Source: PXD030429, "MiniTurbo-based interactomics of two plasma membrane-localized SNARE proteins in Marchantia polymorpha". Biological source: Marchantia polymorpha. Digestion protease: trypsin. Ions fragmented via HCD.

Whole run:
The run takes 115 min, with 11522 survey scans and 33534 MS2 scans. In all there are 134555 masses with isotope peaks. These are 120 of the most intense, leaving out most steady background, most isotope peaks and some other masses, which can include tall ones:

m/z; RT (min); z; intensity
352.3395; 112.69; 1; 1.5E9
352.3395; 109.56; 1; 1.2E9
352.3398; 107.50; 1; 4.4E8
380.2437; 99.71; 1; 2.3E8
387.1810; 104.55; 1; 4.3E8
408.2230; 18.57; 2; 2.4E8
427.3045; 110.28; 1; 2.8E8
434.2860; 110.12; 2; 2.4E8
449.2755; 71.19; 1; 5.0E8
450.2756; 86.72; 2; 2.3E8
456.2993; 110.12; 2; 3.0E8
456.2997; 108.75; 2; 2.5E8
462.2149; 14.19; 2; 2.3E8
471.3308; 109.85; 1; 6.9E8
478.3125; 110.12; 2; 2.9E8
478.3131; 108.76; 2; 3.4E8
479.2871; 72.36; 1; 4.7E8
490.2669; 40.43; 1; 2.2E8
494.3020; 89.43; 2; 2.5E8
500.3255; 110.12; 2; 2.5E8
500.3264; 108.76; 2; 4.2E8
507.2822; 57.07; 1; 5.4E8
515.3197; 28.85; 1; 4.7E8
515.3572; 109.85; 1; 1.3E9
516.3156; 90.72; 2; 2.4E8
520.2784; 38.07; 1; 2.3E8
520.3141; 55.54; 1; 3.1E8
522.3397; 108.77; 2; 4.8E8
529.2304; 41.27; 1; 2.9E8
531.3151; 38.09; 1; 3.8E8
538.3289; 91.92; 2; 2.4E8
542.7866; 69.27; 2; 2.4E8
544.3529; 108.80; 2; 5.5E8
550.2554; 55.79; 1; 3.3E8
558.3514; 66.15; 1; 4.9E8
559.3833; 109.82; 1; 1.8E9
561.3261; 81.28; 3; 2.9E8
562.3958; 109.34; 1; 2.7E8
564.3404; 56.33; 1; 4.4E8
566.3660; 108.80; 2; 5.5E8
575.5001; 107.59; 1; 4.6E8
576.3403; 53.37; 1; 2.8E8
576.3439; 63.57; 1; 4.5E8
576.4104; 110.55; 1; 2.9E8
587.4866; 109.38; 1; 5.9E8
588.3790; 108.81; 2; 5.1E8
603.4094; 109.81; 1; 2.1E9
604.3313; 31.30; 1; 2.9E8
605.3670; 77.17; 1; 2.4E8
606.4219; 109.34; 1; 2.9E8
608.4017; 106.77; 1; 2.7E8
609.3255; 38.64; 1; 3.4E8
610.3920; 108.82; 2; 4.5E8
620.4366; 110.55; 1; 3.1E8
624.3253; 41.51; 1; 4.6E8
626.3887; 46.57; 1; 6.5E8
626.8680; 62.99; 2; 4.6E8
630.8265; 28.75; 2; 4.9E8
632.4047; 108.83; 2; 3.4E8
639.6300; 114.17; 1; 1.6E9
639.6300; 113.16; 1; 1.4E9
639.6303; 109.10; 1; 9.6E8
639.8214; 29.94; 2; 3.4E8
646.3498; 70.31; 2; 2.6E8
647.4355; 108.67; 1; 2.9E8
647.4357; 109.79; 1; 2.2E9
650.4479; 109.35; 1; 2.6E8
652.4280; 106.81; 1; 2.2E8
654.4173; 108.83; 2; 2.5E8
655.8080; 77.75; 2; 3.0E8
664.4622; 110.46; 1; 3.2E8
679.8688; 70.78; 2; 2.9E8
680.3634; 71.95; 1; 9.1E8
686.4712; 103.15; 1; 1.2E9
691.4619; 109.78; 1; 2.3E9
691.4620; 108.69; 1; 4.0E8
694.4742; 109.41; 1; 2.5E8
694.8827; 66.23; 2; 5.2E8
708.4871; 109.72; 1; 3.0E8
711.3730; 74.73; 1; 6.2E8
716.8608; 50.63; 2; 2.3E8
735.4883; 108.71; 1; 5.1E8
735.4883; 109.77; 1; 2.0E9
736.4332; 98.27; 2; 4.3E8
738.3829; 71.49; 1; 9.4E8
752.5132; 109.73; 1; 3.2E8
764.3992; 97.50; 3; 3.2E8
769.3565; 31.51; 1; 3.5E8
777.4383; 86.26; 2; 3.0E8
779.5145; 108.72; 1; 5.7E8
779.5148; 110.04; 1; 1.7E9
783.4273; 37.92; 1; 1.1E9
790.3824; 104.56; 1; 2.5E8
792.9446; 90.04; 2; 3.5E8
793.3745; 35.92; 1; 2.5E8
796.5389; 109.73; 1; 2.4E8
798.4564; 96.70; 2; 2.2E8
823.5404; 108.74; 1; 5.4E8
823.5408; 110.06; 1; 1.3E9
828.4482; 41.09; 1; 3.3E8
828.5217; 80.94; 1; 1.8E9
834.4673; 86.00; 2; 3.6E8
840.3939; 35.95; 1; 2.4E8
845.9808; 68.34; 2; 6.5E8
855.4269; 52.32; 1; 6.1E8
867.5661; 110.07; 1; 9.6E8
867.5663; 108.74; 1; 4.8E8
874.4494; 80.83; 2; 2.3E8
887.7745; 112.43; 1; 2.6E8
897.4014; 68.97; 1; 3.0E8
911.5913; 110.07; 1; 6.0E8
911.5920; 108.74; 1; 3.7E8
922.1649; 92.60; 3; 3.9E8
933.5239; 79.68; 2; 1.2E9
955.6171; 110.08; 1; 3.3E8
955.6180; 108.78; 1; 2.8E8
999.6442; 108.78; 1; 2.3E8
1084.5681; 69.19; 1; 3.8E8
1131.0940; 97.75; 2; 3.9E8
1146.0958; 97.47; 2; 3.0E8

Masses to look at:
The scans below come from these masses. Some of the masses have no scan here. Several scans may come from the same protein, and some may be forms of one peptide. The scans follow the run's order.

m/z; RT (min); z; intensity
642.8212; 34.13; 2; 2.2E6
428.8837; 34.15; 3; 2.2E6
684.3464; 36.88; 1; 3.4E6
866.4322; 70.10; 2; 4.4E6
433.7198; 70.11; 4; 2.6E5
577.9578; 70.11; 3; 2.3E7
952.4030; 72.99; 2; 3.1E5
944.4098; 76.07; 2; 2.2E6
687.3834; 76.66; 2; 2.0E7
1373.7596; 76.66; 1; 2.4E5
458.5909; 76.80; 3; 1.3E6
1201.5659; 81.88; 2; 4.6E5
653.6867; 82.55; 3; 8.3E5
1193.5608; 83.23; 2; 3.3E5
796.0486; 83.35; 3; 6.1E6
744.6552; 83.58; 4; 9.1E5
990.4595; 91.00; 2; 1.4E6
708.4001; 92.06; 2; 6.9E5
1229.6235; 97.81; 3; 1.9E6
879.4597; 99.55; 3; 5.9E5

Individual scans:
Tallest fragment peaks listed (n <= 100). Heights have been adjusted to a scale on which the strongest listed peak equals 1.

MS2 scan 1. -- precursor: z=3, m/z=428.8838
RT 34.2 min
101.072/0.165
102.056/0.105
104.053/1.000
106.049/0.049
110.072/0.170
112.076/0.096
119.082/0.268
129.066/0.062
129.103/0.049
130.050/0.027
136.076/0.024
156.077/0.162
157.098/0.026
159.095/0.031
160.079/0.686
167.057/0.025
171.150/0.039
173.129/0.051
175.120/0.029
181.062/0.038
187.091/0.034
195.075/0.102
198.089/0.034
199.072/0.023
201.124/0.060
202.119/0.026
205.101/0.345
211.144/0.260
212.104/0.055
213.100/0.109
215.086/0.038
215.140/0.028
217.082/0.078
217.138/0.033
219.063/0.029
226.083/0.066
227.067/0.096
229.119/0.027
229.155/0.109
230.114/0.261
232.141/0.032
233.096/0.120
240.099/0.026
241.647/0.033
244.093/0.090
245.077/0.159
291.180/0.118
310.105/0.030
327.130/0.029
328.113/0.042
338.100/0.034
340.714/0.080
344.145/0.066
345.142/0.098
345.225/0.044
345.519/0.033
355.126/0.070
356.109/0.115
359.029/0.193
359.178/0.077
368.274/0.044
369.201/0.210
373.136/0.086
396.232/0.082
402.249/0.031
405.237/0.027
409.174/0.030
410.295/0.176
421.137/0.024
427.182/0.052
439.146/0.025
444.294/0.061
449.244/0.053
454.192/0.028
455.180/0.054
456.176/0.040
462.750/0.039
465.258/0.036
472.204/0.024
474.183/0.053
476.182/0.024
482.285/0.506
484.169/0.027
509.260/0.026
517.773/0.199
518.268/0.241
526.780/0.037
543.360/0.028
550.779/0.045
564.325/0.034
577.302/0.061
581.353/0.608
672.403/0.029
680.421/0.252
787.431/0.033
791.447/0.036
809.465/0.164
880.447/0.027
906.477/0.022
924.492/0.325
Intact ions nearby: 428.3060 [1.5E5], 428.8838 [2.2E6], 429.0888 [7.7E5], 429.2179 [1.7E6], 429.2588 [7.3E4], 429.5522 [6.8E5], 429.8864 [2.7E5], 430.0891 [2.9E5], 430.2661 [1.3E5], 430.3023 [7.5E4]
Peaks accounted for:
156.08 y1 +H
213.10 y2 +G
369.20 y3 +R
482.29 y4 +I
241.65 y4++
581.35 y5 +V
291.18 y5++
680.42 y6 +V
340.71 y6++
809.47 y7 +E
405.24 y7++
924.49 y8 +D
462.75 y8++
526.78 y9++ +Q
577.30 y10++ +T
233.10 b2 +MT
476.18 b4 +QD
465.26 y4-NH3
564.33 y5-NH3
396.23 y7-H2O++
906.48 y8-H2O
517.77 y9-H2O++
518.27 y9-NH3++
215.09 b2-H2O
205.10 a2
201.12 internal-EV-CO
202.12 internal-TQ-CO
212.10 internal-TQ-H2O
217.08 internal-DE-CO
227.07 internal-DE-H2O
229.12 internal-EV
230.11 internal-TQ
244.09 internal-QD
245.08 internal-DE
327.13 internal-TQD-H2O
344.15 internal-DEV
345.14 internal-TQD
355.13 internal-QDE-H2O
373.14 internal-QDE
472.20 internal-QDEV
474.18 internal-TQDE
101.07 immonium Q
102.06 immonium E
104.05 immonium M
110.07 immonium H
Best match: MTQDEVVIRGH
Match confidence: near certain

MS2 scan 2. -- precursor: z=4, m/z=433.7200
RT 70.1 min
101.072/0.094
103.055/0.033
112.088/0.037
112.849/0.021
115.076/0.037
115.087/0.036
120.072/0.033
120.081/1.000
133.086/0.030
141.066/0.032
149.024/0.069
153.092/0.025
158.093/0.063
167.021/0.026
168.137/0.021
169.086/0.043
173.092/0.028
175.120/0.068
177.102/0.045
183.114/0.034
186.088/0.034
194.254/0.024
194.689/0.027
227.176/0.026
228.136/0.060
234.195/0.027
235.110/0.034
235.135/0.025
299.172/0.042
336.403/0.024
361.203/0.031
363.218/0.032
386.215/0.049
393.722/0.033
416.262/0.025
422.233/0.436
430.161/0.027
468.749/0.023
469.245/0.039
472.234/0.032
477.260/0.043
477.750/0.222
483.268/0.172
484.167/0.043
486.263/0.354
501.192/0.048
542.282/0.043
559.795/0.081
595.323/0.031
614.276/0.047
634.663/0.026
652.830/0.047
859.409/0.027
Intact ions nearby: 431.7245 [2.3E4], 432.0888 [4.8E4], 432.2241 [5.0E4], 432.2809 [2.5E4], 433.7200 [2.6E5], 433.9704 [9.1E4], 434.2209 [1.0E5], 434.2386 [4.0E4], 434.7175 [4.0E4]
Peaks accounted for:
175.12 y1 +R
386.22 y4 +GPG
483.27 y5 +P
393.72 y7++ +FR
422.23 y8++ +G
486.26 y9++ +Q
559.80 y10++ +F
595.32 y11++ +A
652.83 y12++ +D
228.14 b2 +IN
299.17 b3 +A
614.28 b6 +EDA
158.09 y1-NH3
477.75 y9-NH3++
186.09 internal-NA
430.16 internal-NAED
101.07 immonium Q
112.09 immonium R-NH3
120.08 immonium F
Best match: INAEDAFQGFRPGPGR
Match confidence: near certain

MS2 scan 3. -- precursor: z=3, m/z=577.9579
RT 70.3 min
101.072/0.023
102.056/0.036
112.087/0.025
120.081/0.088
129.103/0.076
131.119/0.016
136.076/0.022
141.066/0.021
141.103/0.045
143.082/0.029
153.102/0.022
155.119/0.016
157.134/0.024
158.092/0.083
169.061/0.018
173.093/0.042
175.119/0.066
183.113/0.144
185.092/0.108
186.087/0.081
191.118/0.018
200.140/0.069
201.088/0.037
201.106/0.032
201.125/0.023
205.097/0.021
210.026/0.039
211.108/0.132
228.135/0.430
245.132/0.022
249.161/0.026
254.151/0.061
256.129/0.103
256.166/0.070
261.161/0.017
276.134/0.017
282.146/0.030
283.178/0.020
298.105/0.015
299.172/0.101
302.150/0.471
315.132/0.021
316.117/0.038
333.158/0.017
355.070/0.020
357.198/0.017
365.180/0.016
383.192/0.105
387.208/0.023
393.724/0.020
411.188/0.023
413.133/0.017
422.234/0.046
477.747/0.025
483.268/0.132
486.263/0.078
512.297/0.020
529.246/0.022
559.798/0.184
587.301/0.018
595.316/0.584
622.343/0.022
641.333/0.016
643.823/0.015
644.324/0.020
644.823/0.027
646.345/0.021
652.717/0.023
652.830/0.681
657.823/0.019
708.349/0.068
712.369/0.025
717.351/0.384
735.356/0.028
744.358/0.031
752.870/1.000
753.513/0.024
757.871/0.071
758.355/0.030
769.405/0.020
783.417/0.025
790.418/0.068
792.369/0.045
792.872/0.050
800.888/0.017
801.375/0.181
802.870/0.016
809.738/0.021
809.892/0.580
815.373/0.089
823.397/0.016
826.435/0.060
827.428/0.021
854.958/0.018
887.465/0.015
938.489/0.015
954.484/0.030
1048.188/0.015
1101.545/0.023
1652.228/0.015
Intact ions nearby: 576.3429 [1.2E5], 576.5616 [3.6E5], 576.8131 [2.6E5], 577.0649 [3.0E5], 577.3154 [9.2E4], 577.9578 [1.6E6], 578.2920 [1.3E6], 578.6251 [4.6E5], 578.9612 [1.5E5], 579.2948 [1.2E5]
Same neutral mass as scan 2, in a different charge state and at about the same time. The peaks in common include scan 2's y1, y5, y7++, y8++, y9++, y10++, y11++ and y12++.
Peaks accounted for:
175.12 y1 +R
483.27 y5
393.72 y7++ +FR
422.23 y8++ +G
486.26 y9++ +Q
559.80 y10++ +F
595.32 y11++ +A
652.83 y12++ +D
717.35 y13++ +E
752.87 y14++ +A
809.89 y15++ +N
228.14 b2 +IN
299.17 b3 +A
158.09 y1-NH3
622.34 y6-NH3
769.41 y7-NH3
826.44 y8-NH3
954.48 y9-NH3
477.75 y9-NH3++
643.82 y12-H2O++
708.35 y13-H2O++
744.36 y14-NH3++
800.89 y15-H2O++
801.38 y15-NH3++
211.11 b2-NH3
282.15 b3-NH3
411.19 b4-NH3
200.14 a2
173.09 internal-AE-CO
186.09 internal-NA
201.09 internal-AE
205.10 internal-GF
276.13 internal-FQ
298.11 internal-AED-H2O
315.13 internal-NAE
316.12 internal-AED
333.16 internal-FQG
101.07 immonium Q
102.06 immonium E
112.09 immonium R-NH3
120.08 immonium F
644.32 y12-H2O++ iso1
644.82 y12-H2O++ iso2
Best match: INAEDAFQGFRPGPGR
Match confidence: near certain

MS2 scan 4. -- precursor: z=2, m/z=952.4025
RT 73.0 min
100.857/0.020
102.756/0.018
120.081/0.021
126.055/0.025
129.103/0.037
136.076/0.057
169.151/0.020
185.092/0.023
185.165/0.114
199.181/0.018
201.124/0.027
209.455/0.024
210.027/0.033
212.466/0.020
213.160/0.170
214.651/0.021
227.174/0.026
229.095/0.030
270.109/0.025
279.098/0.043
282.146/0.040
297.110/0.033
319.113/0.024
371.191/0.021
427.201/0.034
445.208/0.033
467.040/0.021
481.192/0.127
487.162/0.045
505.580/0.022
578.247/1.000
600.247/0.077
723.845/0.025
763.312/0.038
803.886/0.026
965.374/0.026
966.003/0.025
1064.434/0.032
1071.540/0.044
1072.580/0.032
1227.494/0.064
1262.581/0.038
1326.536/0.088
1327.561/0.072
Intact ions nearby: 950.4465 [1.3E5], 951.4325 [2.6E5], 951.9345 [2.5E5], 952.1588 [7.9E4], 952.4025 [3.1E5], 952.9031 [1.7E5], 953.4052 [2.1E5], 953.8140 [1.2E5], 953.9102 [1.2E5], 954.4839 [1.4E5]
Peaks accounted for:
297.11 y2 +YD
481.19 y4 +PS
578.25 y5 +P
487.16 b4
600.25 b5 +I
763.31 b6 +Y
965.37 b8 +SD
1227.49 b10 +YV
279.10 y2-H2O
1064.43 b9-CH4SO
1262.58 b11-CH4SO
185.09 internal-PS
282.15 internal-PPS
445.21 internal-PPSY
136.08 immonium Y
Best match: M[Oxidation]DSHIYSDYVVPPSYD
Match confidence: near certain

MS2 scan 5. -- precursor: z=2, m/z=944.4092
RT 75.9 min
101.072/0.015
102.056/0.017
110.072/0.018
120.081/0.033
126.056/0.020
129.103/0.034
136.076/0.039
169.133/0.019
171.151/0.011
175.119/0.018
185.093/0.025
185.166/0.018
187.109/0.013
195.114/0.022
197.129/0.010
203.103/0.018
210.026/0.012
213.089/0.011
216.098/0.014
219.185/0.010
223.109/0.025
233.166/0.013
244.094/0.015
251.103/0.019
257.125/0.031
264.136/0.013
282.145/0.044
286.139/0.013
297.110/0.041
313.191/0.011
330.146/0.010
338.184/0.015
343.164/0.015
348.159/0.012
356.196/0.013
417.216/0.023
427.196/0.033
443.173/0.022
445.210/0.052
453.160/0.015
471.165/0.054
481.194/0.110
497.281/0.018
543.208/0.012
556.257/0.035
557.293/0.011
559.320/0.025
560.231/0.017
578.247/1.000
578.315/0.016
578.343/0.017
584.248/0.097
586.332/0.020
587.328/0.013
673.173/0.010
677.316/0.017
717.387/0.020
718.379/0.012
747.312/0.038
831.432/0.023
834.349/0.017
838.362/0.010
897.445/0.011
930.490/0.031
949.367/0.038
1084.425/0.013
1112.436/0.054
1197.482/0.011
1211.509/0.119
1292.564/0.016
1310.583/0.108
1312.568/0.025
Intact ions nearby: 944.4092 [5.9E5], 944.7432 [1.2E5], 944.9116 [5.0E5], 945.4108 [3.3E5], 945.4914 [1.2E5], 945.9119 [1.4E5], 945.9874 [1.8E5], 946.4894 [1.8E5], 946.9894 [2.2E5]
Against scan 4, the neutral mass is about 15.99 Da lighter. Recurring here: that scan's y2, y4 and y5. Moved by the same mass: that scan's b4 to 471.17, b5 to 584.25, b6 to 747.31, b8 to 949.37, b10 to 1211.51.
Peaks accounted for:
297.11 y2 +YD
481.19 y4 +PS
578.25 y5 +P
677.32 y6 +V
471.17 b4
584.25 b5 +I
747.31 b6 +Y
834.35 b7 +S
949.37 b8 +D
1112.44 b9 +Y
1211.51 b10 +V
1310.58 b11 +V
560.23 y5-H2O
453.16 b4-H2O
1292.56 b11-H2O
443.17 a4
556.26 a5
169.13 internal-VP-CO
185.09 internal-PS
195.11 internal-PP
197.13 internal-VP
223.11 internal-YS-CO
251.10 internal-YS
264.14 internal-PPS-H2O
282.15 internal-PPS
330.15 internal-PSY-H2O
338.18 internal-SHI
348.16 internal-PSY
445.21 internal-PPSY
110.07 immonium H
136.08 immonium Y
Best match: MDSHIYSDYVVPPSYD
Match confidence: near certain

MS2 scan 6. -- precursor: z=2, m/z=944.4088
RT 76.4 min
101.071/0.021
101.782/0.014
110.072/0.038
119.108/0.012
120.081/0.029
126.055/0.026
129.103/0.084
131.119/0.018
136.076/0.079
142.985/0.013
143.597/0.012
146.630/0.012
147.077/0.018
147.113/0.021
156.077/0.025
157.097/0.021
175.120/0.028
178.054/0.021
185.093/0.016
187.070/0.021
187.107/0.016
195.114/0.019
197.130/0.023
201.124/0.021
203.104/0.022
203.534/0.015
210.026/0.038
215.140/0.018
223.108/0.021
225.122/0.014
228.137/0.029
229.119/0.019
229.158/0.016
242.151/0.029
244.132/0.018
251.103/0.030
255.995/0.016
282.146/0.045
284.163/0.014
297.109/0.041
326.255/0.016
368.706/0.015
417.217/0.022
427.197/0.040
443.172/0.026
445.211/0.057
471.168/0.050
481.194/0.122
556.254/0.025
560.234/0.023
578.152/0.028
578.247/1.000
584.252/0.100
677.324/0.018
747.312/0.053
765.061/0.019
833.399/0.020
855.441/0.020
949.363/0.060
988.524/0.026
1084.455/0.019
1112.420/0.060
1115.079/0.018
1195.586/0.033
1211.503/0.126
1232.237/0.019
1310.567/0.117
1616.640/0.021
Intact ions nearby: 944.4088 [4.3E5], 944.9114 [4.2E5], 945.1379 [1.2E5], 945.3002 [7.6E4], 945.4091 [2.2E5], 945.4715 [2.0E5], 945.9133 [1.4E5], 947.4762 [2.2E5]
Same precursor as scan 5. The peaks in common include that scan's b8, b9, b10, b11, y2, y4, y5 and y6.
Peaks accounted for:
297.11 y2 +YD
481.19 y4 +PS
578.25 y5 +P
677.32 y6 +V
471.17 b4
584.25 b5 +I
747.31 b6 +Y
949.36 b8 +SD
1112.42 b9 +Y
1211.50 b10 +V
1310.57 b11 +V
560.23 y5-H2O
443.17 a4
556.25 a5
157.10 internal-PS-CO
185.09 internal-PS
195.11 internal-PP
197.13 internal-VP
223.11 internal-YS-CO
251.10 internal-YS
282.15 internal-PPS
445.21 internal-PPSY
110.07 immonium H
136.08 immonium Y
Best match: MDSHIYSDYVVPPSYD
Match confidence: near certain

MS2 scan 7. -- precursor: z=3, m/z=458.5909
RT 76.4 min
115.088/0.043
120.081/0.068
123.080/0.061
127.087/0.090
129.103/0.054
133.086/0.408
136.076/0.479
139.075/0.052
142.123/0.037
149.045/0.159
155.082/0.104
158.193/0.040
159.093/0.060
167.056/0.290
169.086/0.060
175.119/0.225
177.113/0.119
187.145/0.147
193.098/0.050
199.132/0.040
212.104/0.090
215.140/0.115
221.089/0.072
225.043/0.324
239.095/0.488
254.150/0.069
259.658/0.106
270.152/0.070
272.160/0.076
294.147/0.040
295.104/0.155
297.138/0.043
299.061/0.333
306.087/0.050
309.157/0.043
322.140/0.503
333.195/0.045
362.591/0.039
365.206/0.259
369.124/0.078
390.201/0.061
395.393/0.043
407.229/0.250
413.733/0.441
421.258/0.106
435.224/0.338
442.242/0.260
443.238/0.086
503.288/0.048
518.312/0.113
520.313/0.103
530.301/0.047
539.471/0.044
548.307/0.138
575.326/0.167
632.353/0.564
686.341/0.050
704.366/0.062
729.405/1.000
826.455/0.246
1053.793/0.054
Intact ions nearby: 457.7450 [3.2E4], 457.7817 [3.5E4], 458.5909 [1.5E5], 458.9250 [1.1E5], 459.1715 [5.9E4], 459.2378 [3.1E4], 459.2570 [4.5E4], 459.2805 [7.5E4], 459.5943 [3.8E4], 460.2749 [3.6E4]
Peaks accounted for:
175.12 y1 +R
421.26 y3 +FV
518.31 y4 +P
259.66 y4++
575.33 y5 +G
632.35 y6 +G
729.41 y7 +P
365.21 y7++
826.46 y8 +P
413.73 y8++
215.14 b2 +IT
272.16 b3 +G
435.22 b4 +Y
548.31 b5 +L
254.15 b3-H2O
530.30 b5-H2O
187.15 a2
407.23 a4
520.31 a5
127.09 internal-PG-CO
155.08 internal-PG
212.10 internal-PGG
309.16 internal-PPGG
322.14 internal-TGY
120.08 immonium F
136.08 immonium Y
Best match: ITGYLPPGGPFVR
Match confidence: near certain

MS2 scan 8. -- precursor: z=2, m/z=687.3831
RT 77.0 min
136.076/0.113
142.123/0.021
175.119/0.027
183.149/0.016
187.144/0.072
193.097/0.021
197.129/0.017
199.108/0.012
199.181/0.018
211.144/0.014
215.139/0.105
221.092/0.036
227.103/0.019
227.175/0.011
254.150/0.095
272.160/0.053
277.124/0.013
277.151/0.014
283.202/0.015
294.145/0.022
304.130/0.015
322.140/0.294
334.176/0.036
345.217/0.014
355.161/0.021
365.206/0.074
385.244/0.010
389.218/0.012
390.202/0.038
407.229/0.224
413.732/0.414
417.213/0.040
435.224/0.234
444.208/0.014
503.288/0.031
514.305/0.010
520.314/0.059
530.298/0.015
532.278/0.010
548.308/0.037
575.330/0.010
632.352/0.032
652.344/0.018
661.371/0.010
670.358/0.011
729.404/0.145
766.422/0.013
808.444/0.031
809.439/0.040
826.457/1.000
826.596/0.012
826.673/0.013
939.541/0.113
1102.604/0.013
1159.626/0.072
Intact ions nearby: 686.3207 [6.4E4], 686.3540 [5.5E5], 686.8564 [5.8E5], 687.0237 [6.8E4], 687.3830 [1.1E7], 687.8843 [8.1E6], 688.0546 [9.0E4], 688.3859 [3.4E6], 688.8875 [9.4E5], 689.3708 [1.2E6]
Same neutral mass as scan 7, at another charge. The peaks in common include that scan's b5, y1, y5, y6, y7, y7++, y8 and y8++.
Peaks accounted for:
175.12 y1 +R
575.33 y5
632.35 y6 +G
729.40 y7 +P
365.21 y7++
826.46 y8 +P
413.73 y8++
939.54 y9 +L
1102.60 y10 +Y
1159.63 y11 +G
215.14 b2 +IT
272.16 b3 +G
435.22 b4 +Y
548.31 b5 +L
197.13 b2-H2O
254.15 b3-H2O
417.21 b4-H2O
530.30 b5-H2O
187.14 a2
407.23 a4
520.31 a5
183.15 internal-LP-CO
193.10 internal-GY-CO
211.14 internal-LP
221.09 internal-GY
304.13 internal-TGY-H2O
322.14 internal-TGY
334.18 internal-GYL
136.08 immonium Y
Best match: ITGYLPPGGPFVR
Match confidence: near certain

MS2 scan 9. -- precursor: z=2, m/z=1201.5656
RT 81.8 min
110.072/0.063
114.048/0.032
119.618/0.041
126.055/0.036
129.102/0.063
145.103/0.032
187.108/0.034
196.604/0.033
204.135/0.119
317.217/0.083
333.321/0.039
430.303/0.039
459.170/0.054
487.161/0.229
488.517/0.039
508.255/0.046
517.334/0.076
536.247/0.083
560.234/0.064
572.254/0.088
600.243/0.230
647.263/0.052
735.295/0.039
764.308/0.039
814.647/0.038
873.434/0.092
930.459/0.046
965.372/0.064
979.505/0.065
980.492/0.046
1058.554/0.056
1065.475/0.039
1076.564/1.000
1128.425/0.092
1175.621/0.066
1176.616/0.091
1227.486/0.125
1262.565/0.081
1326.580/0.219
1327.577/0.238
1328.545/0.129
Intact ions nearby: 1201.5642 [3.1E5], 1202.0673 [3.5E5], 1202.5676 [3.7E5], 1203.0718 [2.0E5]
Compared with scan 4, this peptide measures about 498.33 Da heavier. The peaks in common include that scan's b4, b5, b8 and b10. Moved by the same mass: scan 4's y4 to 979.51 (y9 here), y5 to 1076.56 (y10 here).
Peaks accounted for:
204.14 y2 +GK
317.22 y3 +L
430.30 y4 +L
517.33 y5 +S
979.51 y9
1076.56 y10 +P
1175.62 y11 +V
487.16 b4
600.24 b5 +I
965.37 b8 +YSD
1128.43 b9 +Y
1227.49 b10 +V
1326.58 b11 +V
129.10 y1-H2O
187.11 y2-NH3
1058.55 y10-H2O
536.25 b5-CH4SO
1262.57 b11-CH4SO
560.23 internal-PPSYD
647.26 internal-PPSYDS
110.07 immonium H
1176.62 y11 iso1
1327.58 b11 iso1
Best match: M[Oxidation]DSHIYSDYVVPPSYDSLLGK
Match confidence: near certain

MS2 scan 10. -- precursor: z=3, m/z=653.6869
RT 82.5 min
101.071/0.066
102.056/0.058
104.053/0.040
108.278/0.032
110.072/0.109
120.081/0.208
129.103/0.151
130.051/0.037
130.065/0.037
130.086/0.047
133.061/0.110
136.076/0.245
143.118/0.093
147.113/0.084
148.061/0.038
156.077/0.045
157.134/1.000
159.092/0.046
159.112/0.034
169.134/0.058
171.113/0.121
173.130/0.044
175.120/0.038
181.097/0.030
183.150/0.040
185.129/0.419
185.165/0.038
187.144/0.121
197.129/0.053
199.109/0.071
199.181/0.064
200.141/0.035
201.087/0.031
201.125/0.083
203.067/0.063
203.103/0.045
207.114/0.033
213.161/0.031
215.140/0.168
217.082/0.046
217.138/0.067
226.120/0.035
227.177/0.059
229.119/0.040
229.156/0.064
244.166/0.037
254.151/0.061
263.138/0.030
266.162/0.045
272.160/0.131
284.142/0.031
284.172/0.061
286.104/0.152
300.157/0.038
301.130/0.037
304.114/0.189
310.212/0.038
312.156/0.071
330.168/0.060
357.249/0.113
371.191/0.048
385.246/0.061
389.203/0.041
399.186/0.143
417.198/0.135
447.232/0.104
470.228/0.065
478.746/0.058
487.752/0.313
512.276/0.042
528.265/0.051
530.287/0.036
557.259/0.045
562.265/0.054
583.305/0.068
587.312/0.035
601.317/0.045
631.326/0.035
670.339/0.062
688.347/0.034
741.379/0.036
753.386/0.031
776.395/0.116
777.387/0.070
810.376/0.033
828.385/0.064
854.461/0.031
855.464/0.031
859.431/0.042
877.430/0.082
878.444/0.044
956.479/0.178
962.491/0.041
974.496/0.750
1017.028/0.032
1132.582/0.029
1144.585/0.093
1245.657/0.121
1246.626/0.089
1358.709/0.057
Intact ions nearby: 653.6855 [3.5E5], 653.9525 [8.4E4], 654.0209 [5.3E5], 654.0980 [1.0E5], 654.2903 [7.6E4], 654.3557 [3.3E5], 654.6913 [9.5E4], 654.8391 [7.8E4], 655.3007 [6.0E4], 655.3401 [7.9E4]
Peaks accounted for:
147.11 y1 +K
284.17 y2 +H
447.23 y3 +Y
562.27 y4 +D
776.40 y6 +TL
877.43 y7 +T
974.50 y8 +P
487.75 y8++
1144.59 y10 +GI
1245.66 y11 +T
1358.71 y12 +I
185.13 b2 +AL
272.16 b3 +S
601.32 b6 +DTI
129.10 y1-H2O
130.09 y1-NH3
266.16 y2-H2O
859.43 y7-H2O
956.48 y8-H2O
478.75 y8-H2O++
254.15 b3-H2O
470.23 b5-H2O
583.31 b6-H2O
854.46 b9-H2O
157.13 a2
244.17 a3
143.12 internal-GI-CO
171.11 internal-GI
173.13 internal-LS-CO
181.10 internal-PT-H2O
187.14 internal-TI-CO
197.13 internal-TI-H2O
199.11 internal-PT
199.18 internal-II-CO
201.13 internal-LS
203.07 internal-SD
203.10 internal-TT
215.14 internal-TI
217.08 internal-DT
227.18 internal-II
229.12 internal-LD
286.10 internal-SDT-H2O
300.16 internal-PTT
301.13 internal-YH
304.11 internal-SDT
312.16 internal-DTI-H2O
330.17 internal-DTI
385.25 internal-IITG
417.20 internal-LSDT
528.27 internal-PTTLD
110.07 immonium H
136.08 immonium Y
855.46 b9-H2O iso1
Best match: ALSDTIITGIPTTLDYHK
Match confidence: near certain

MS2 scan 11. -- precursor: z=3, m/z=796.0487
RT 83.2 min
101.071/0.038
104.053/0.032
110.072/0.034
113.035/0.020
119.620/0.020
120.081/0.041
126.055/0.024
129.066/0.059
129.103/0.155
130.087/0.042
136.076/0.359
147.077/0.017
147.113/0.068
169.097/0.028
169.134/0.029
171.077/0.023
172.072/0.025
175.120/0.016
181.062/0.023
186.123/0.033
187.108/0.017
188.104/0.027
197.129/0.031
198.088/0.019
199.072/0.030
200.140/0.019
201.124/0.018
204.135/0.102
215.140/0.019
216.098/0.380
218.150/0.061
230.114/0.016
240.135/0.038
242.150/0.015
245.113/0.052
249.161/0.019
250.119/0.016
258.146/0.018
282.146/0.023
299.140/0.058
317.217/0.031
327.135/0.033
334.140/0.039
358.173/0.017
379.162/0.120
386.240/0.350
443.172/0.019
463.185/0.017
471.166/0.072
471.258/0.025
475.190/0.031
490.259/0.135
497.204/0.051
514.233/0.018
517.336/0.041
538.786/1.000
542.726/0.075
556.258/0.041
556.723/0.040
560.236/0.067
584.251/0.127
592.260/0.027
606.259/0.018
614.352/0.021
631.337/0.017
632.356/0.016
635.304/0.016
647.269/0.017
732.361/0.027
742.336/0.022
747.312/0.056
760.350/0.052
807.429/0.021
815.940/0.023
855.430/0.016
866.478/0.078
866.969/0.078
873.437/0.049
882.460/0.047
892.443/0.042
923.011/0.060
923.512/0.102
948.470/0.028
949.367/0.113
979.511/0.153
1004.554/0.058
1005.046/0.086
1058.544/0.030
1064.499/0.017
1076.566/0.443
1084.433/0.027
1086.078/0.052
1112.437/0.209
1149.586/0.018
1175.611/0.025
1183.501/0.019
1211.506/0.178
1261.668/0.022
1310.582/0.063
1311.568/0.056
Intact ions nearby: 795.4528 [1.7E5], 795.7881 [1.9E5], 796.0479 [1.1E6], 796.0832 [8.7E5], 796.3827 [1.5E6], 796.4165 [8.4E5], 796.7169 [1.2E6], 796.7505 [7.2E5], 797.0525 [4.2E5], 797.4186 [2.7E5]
Against scan 9, the neutral mass is about 15.99 Da lighter. Shared peaks include scan 9's y2, y3, y5, y9 and y10. Shifted by that mass: that scan's b4 to 471.17, b5 to 584.25, b8 to 949.37, b9 to 1112.44, b10 to 1211.51.
Peaks accounted for:
147.11 y1 +K
204.14 y2 +G
317.22 y3 +L
517.34 y5 +SL
632.36 y6 +D
882.46 y8 +SY
979.51 y9 +P
490.26 y9++
1076.57 y10 +P
538.79 y10++
471.17 b4
584.25 b5 +I
747.31 b6 +Y
949.37 b8 +SD
475.19 b8++
1112.44 b9 +Y
556.72 b9++
1211.51 b10 +V
606.26 b10++
1310.58 b11 +V
129.10 y1-H2O
130.09 y1-NH3
186.12 y2-H2O
187.11 y2-NH3
614.35 y6-H2O
1058.54 y10-H2O
443.17 a4
556.26 a5
169.13 internal-VP-CO
197.13 internal-VP
201.12 internal-SL
282.15 internal-PPS
463.19 internal-PSYD
560.24 internal-PPSYD
647.27 internal-PPSYDS
104.05 immonium M
110.07 immonium H
136.08 immonium Y
Best match: MDSHIYSDYVVPPSYDSLLGK
Match confidence: near certain

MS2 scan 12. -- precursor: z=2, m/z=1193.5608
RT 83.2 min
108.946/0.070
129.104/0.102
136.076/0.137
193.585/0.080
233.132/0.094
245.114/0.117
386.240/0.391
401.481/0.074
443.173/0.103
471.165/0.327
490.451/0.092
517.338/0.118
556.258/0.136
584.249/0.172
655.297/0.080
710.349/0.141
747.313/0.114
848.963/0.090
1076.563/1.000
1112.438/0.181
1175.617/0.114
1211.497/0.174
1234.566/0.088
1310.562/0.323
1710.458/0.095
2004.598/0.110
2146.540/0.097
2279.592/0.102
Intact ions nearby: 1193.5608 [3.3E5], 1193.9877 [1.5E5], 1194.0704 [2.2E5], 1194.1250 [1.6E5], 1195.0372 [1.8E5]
The same neutral mass as scan 11, at another charge and at about the same time. Recurring here: that scan's b4, b5, b6, b9, b10, b11, y5 and y10.
Peaks accounted for:
517.34 y5
1076.56 y10
1175.62 y11 +V
471.17 b4
584.25 b5 +I
747.31 b6 +Y
1112.44 b9 +SDY
1211.50 b10 +V
1310.56 b11 +V
129.10 y1-H2O
443.17 a4
556.26 a5
136.08 immonium Y
Best match: MDSHIYSDYVVPPSYDSLLGK
Match confidence: very likely

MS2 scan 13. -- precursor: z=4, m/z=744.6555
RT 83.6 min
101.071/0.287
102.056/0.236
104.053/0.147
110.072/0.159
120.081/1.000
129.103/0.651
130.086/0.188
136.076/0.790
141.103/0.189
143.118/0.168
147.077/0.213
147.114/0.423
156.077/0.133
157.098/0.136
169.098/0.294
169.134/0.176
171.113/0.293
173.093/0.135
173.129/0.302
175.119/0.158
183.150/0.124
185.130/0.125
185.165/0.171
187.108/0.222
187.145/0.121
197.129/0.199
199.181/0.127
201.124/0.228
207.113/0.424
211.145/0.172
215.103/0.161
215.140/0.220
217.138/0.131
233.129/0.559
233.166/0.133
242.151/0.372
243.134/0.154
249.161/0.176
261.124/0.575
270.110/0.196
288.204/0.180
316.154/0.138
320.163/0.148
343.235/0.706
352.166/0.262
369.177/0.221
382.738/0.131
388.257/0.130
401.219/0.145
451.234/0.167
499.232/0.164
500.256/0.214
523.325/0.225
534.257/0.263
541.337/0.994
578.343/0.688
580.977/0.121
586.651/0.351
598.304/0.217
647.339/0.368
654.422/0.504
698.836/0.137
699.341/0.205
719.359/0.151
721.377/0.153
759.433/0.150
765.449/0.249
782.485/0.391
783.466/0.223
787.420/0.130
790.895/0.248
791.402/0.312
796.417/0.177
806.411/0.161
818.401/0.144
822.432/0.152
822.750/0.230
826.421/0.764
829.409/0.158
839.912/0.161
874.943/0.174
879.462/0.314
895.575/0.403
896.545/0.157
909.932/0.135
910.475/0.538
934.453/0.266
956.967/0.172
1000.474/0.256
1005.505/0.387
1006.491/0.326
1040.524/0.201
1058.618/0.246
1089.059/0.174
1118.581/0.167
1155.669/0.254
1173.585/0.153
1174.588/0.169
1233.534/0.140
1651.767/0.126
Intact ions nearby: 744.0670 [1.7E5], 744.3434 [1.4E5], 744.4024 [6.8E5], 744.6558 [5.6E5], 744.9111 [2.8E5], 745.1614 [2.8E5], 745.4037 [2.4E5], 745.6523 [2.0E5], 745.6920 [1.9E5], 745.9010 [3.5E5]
Peaks accounted for:
147.11 y1 +K
343.24 y3 +PV
541.34 y5 +PT
654.42 y6 +L
782.49 y7 +Q
895.58 y8 +I
1058.62 y9 +Y
1155.67 y10 +P
578.34 y10++
215.10 b2 +VD
316.15 b3 +T
534.26 b5 +AF
647.34 b6 +I
698.84 b12++
790.90 b14++ +LA
826.42 b15++ +A
874.94 b16++ +P
910.48 b17++ +A
1040.52 b19++ +PY
129.10 y1-H2O
130.09 y1-NH3
523.33 y5-H2O
765.45 y7-NH3
382.74 y7-H2O++
369.18 b4-H2O
187.11 a2
141.10 internal-AP-CO
169.10 internal-AP
169.13 internal-PV-CO
173.09 internal-TA
183.15 internal-IP-CO
185.13 internal-LA
197.13 internal-PV
211.15 internal-IP
215.14 internal-EL-CO
233.13 internal-PY-CO
242.15 internal-IQ
243.13 internal-EL
261.12 internal-PY
320.16 internal-TAF
101.07 immonium Q
102.06 immonium E
110.07 immonium H
120.08 immonium F
136.08 immonium Y
699.34 b12++ iso1
791.40 b14++ iso1
Best match: VDTAFIPKHEEELAAPAPYIQLPTPVK at M+1
Match confidence: near certain

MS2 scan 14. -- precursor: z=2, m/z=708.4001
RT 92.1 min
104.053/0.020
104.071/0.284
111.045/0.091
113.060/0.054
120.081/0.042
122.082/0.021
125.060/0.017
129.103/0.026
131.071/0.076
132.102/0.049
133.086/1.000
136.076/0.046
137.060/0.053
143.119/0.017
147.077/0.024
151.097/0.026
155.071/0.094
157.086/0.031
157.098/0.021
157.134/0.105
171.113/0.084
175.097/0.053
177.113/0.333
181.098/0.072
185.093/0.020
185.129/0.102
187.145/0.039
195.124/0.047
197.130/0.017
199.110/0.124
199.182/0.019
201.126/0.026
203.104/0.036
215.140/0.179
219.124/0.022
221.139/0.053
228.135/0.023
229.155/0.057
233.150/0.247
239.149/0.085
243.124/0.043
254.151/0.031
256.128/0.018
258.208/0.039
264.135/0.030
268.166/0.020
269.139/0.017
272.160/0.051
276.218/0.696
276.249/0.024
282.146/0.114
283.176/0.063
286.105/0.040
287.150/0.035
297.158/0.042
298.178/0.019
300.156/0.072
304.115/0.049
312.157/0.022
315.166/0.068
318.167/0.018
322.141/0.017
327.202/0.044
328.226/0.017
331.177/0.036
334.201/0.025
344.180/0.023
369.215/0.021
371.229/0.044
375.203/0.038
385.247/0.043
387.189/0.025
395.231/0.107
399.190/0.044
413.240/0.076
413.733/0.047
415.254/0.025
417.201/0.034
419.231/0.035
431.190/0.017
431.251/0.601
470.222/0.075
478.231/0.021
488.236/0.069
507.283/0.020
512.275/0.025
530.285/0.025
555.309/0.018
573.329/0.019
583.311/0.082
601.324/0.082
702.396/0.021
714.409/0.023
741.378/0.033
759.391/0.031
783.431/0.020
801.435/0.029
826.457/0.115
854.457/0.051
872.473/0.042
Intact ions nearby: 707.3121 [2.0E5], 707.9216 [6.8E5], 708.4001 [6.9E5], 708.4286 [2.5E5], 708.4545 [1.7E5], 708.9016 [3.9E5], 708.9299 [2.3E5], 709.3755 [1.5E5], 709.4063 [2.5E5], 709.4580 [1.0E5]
Compared with scan 10, the neutral mass is about 543.25 Da lighter. Shared peaks include that scan's b2, b3 and b6. Moved by the same mass: scan 10's y8 to 431.25 (y4 here), y11 to 702.40 (y7 here).
Peaks accounted for:
132.10 y1 +L
233.15 y2 +T
334.20 y3 +T
431.25 y4 +P
702.40 y7 +TGI
185.13 b2 +AL
272.16 b3 +S
387.19 b4 +D
488.24 b5 +T
601.32 b6 +I
714.41 b7 +I
872.47 b9 +TG
215.14 y2-H2O
413.24 y4-H2O
254.15 b3-H2O
470.22 b5-H2O
583.31 b6-H2O
854.46 b9-H2O
157.13 a2
573.33 a6
268.17 internal-GIP
282.15 internal-PTT-H2O
286.11 internal-SDT-H2O
300.16 internal-PTT
304.12 internal-SDT
328.23 internal-TII
369.22 internal-TGIP
385.25 internal-IITG
417.20 internal-LSDT
Best match: ALSDTIITGIPTTL
Match confidence: very likely

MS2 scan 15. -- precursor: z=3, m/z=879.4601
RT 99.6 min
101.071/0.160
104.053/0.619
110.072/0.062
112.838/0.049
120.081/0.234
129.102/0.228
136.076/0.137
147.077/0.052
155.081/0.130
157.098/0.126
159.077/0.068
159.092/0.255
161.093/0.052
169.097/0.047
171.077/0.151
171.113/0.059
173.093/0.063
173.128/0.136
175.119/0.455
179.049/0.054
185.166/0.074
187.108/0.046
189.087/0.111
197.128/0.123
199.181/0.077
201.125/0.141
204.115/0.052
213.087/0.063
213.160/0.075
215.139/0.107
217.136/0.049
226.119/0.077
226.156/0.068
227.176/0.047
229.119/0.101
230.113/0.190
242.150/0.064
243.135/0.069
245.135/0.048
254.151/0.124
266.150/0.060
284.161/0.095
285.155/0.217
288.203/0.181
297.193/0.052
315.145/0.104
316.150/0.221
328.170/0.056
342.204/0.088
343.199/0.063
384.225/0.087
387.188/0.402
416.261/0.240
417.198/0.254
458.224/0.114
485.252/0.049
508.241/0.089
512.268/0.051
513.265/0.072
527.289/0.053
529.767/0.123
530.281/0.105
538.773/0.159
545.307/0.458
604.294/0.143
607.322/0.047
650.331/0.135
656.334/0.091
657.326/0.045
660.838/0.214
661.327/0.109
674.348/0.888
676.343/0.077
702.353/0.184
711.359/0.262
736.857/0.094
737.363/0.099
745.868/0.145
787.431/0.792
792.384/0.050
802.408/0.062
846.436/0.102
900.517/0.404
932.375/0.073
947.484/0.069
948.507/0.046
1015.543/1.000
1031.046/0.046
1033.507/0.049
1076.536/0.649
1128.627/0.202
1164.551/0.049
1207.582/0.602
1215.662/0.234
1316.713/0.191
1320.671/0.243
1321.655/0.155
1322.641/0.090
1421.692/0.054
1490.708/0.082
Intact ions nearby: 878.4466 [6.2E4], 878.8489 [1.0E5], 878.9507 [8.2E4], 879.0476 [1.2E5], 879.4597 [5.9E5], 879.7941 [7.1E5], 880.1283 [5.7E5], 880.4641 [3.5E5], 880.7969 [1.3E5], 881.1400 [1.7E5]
Peaks accounted for:
175.12 y1 +R
288.20 y2 +I
416.26 y3 +Q
545.31 y4 +E
674.35 y5 +E
787.43 y6 +I
900.52 y7 +L
1015.54 y8 +D
1128.63 y9 +I
1215.66 y10 +S
1316.71 y11 +T
157.10 b1 +[Carbamyl]-I
285.16 b2 +Q
384.23 b3 +V
513.27 b4 +E
650.33 b5 +H
947.48 b8 +PVT
1076.54 b9 +E
538.77 b9++
1207.58 b10 +M
604.29 b10++
1320.67 b11 +I
660.84 b11++
711.36 b12++ +T
527.29 y4-H2O
656.33 y5-H2O
657.33 y5-NH3
529.77 b9-H2O++
702.35 b12-H2O++
745.87 b13-H2O++
802.41 b14-H2O++
129.10 a1
161.09 internal-TS-CO
171.08 internal-TS-H2O
173.13 internal-VT-CO
189.09 internal-TS
197.13 internal-PV
199.18 internal-LI-CO
201.13 internal-VT
215.14 internal-IT
227.18 internal-LI
229.12 internal-VE
242.15 internal-QI
243.14 internal-IE
316.15 internal-SID
342.20 internal-IDL
417.20 internal-TSID
101.07 immonium Q
104.05 immonium M
110.07 immonium H
Best match: [Carbamyl]-IQVEHPVTEMITSIDLIEEQIR
Match confidence: very likely

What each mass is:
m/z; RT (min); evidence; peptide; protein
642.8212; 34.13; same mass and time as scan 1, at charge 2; MTQDEVVIRGH; Biotin carboxylase (A0A176W9Z8)
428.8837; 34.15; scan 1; MTQDEVVIRGH; Biotin carboxylase (A0A176W9Z8)
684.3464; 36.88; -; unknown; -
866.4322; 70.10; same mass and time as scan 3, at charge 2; INAEDAFQGFRPGPGR; Biotin carboxylase (A0A176W9Z8)
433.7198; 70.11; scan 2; INAEDAFQGFRPGPGR; Biotin carboxylase (A0A176W9Z8)
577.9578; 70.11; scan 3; INAEDAFQGFRPGPGR; Biotin carboxylase (A0A176W9Z8)
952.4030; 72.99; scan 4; M[Oxidation]DSHIYSDYVVPPSYD; Biotin carboxylase (A0A176W9Z8)
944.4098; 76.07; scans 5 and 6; MDSHIYSDYVVPPSYD; Biotin carboxylase (A0A176W9Z8)
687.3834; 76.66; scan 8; ITGYLPPGGPFVR; Biotin carboxylase (A0A176W9Z8)
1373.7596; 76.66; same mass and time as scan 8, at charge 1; ITGYLPPGGPFVR; Biotin carboxylase (A0A176W9Z8)
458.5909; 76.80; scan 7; ITGYLPPGGPFVR; Biotin carboxylase (A0A176W9Z8)
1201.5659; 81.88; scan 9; M[Oxidation]DSHIYSDYVVPPSYDSLLGK; Biotin carboxylase (A0A176W9Z8)
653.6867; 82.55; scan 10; ALSDTIITGIPTTLDYHK; Biotin carboxylase (A0A176W9Z8)
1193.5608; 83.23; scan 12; MDSHIYSDYVVPPSYDSLLGK; Biotin carboxylase (A0A176W9Z8)
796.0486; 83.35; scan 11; MDSHIYSDYVVPPSYDSLLGK; Biotin carboxylase (A0A176W9Z8)
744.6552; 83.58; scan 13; VDTAFIPKHEEELAAPAPYIQLPTPVK at M+1; Biotin carboxylase (A0A176W9Z8)
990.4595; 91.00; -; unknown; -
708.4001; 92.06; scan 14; ALSDTIITGIPTTL; Biotin carboxylase (A0A176W9Z8)
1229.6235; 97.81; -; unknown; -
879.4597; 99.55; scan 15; [Carbamyl]-IQVEHPVTEMITSIDLIEEQIR; Biotin carboxylase (A0A176W9Z8)

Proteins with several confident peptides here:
- Scans 1, 2, 3, 4, 5, 6, 7, 8, 9, 10, 11, 12, 13, 14 and 15: 9 peptides of Biotin carboxylase (AXG93_669s1170, A0A176W9Z8). These scans cover residues 391-412, 421-431, 437-486, 504-521 and 534-560 of its 567 residues.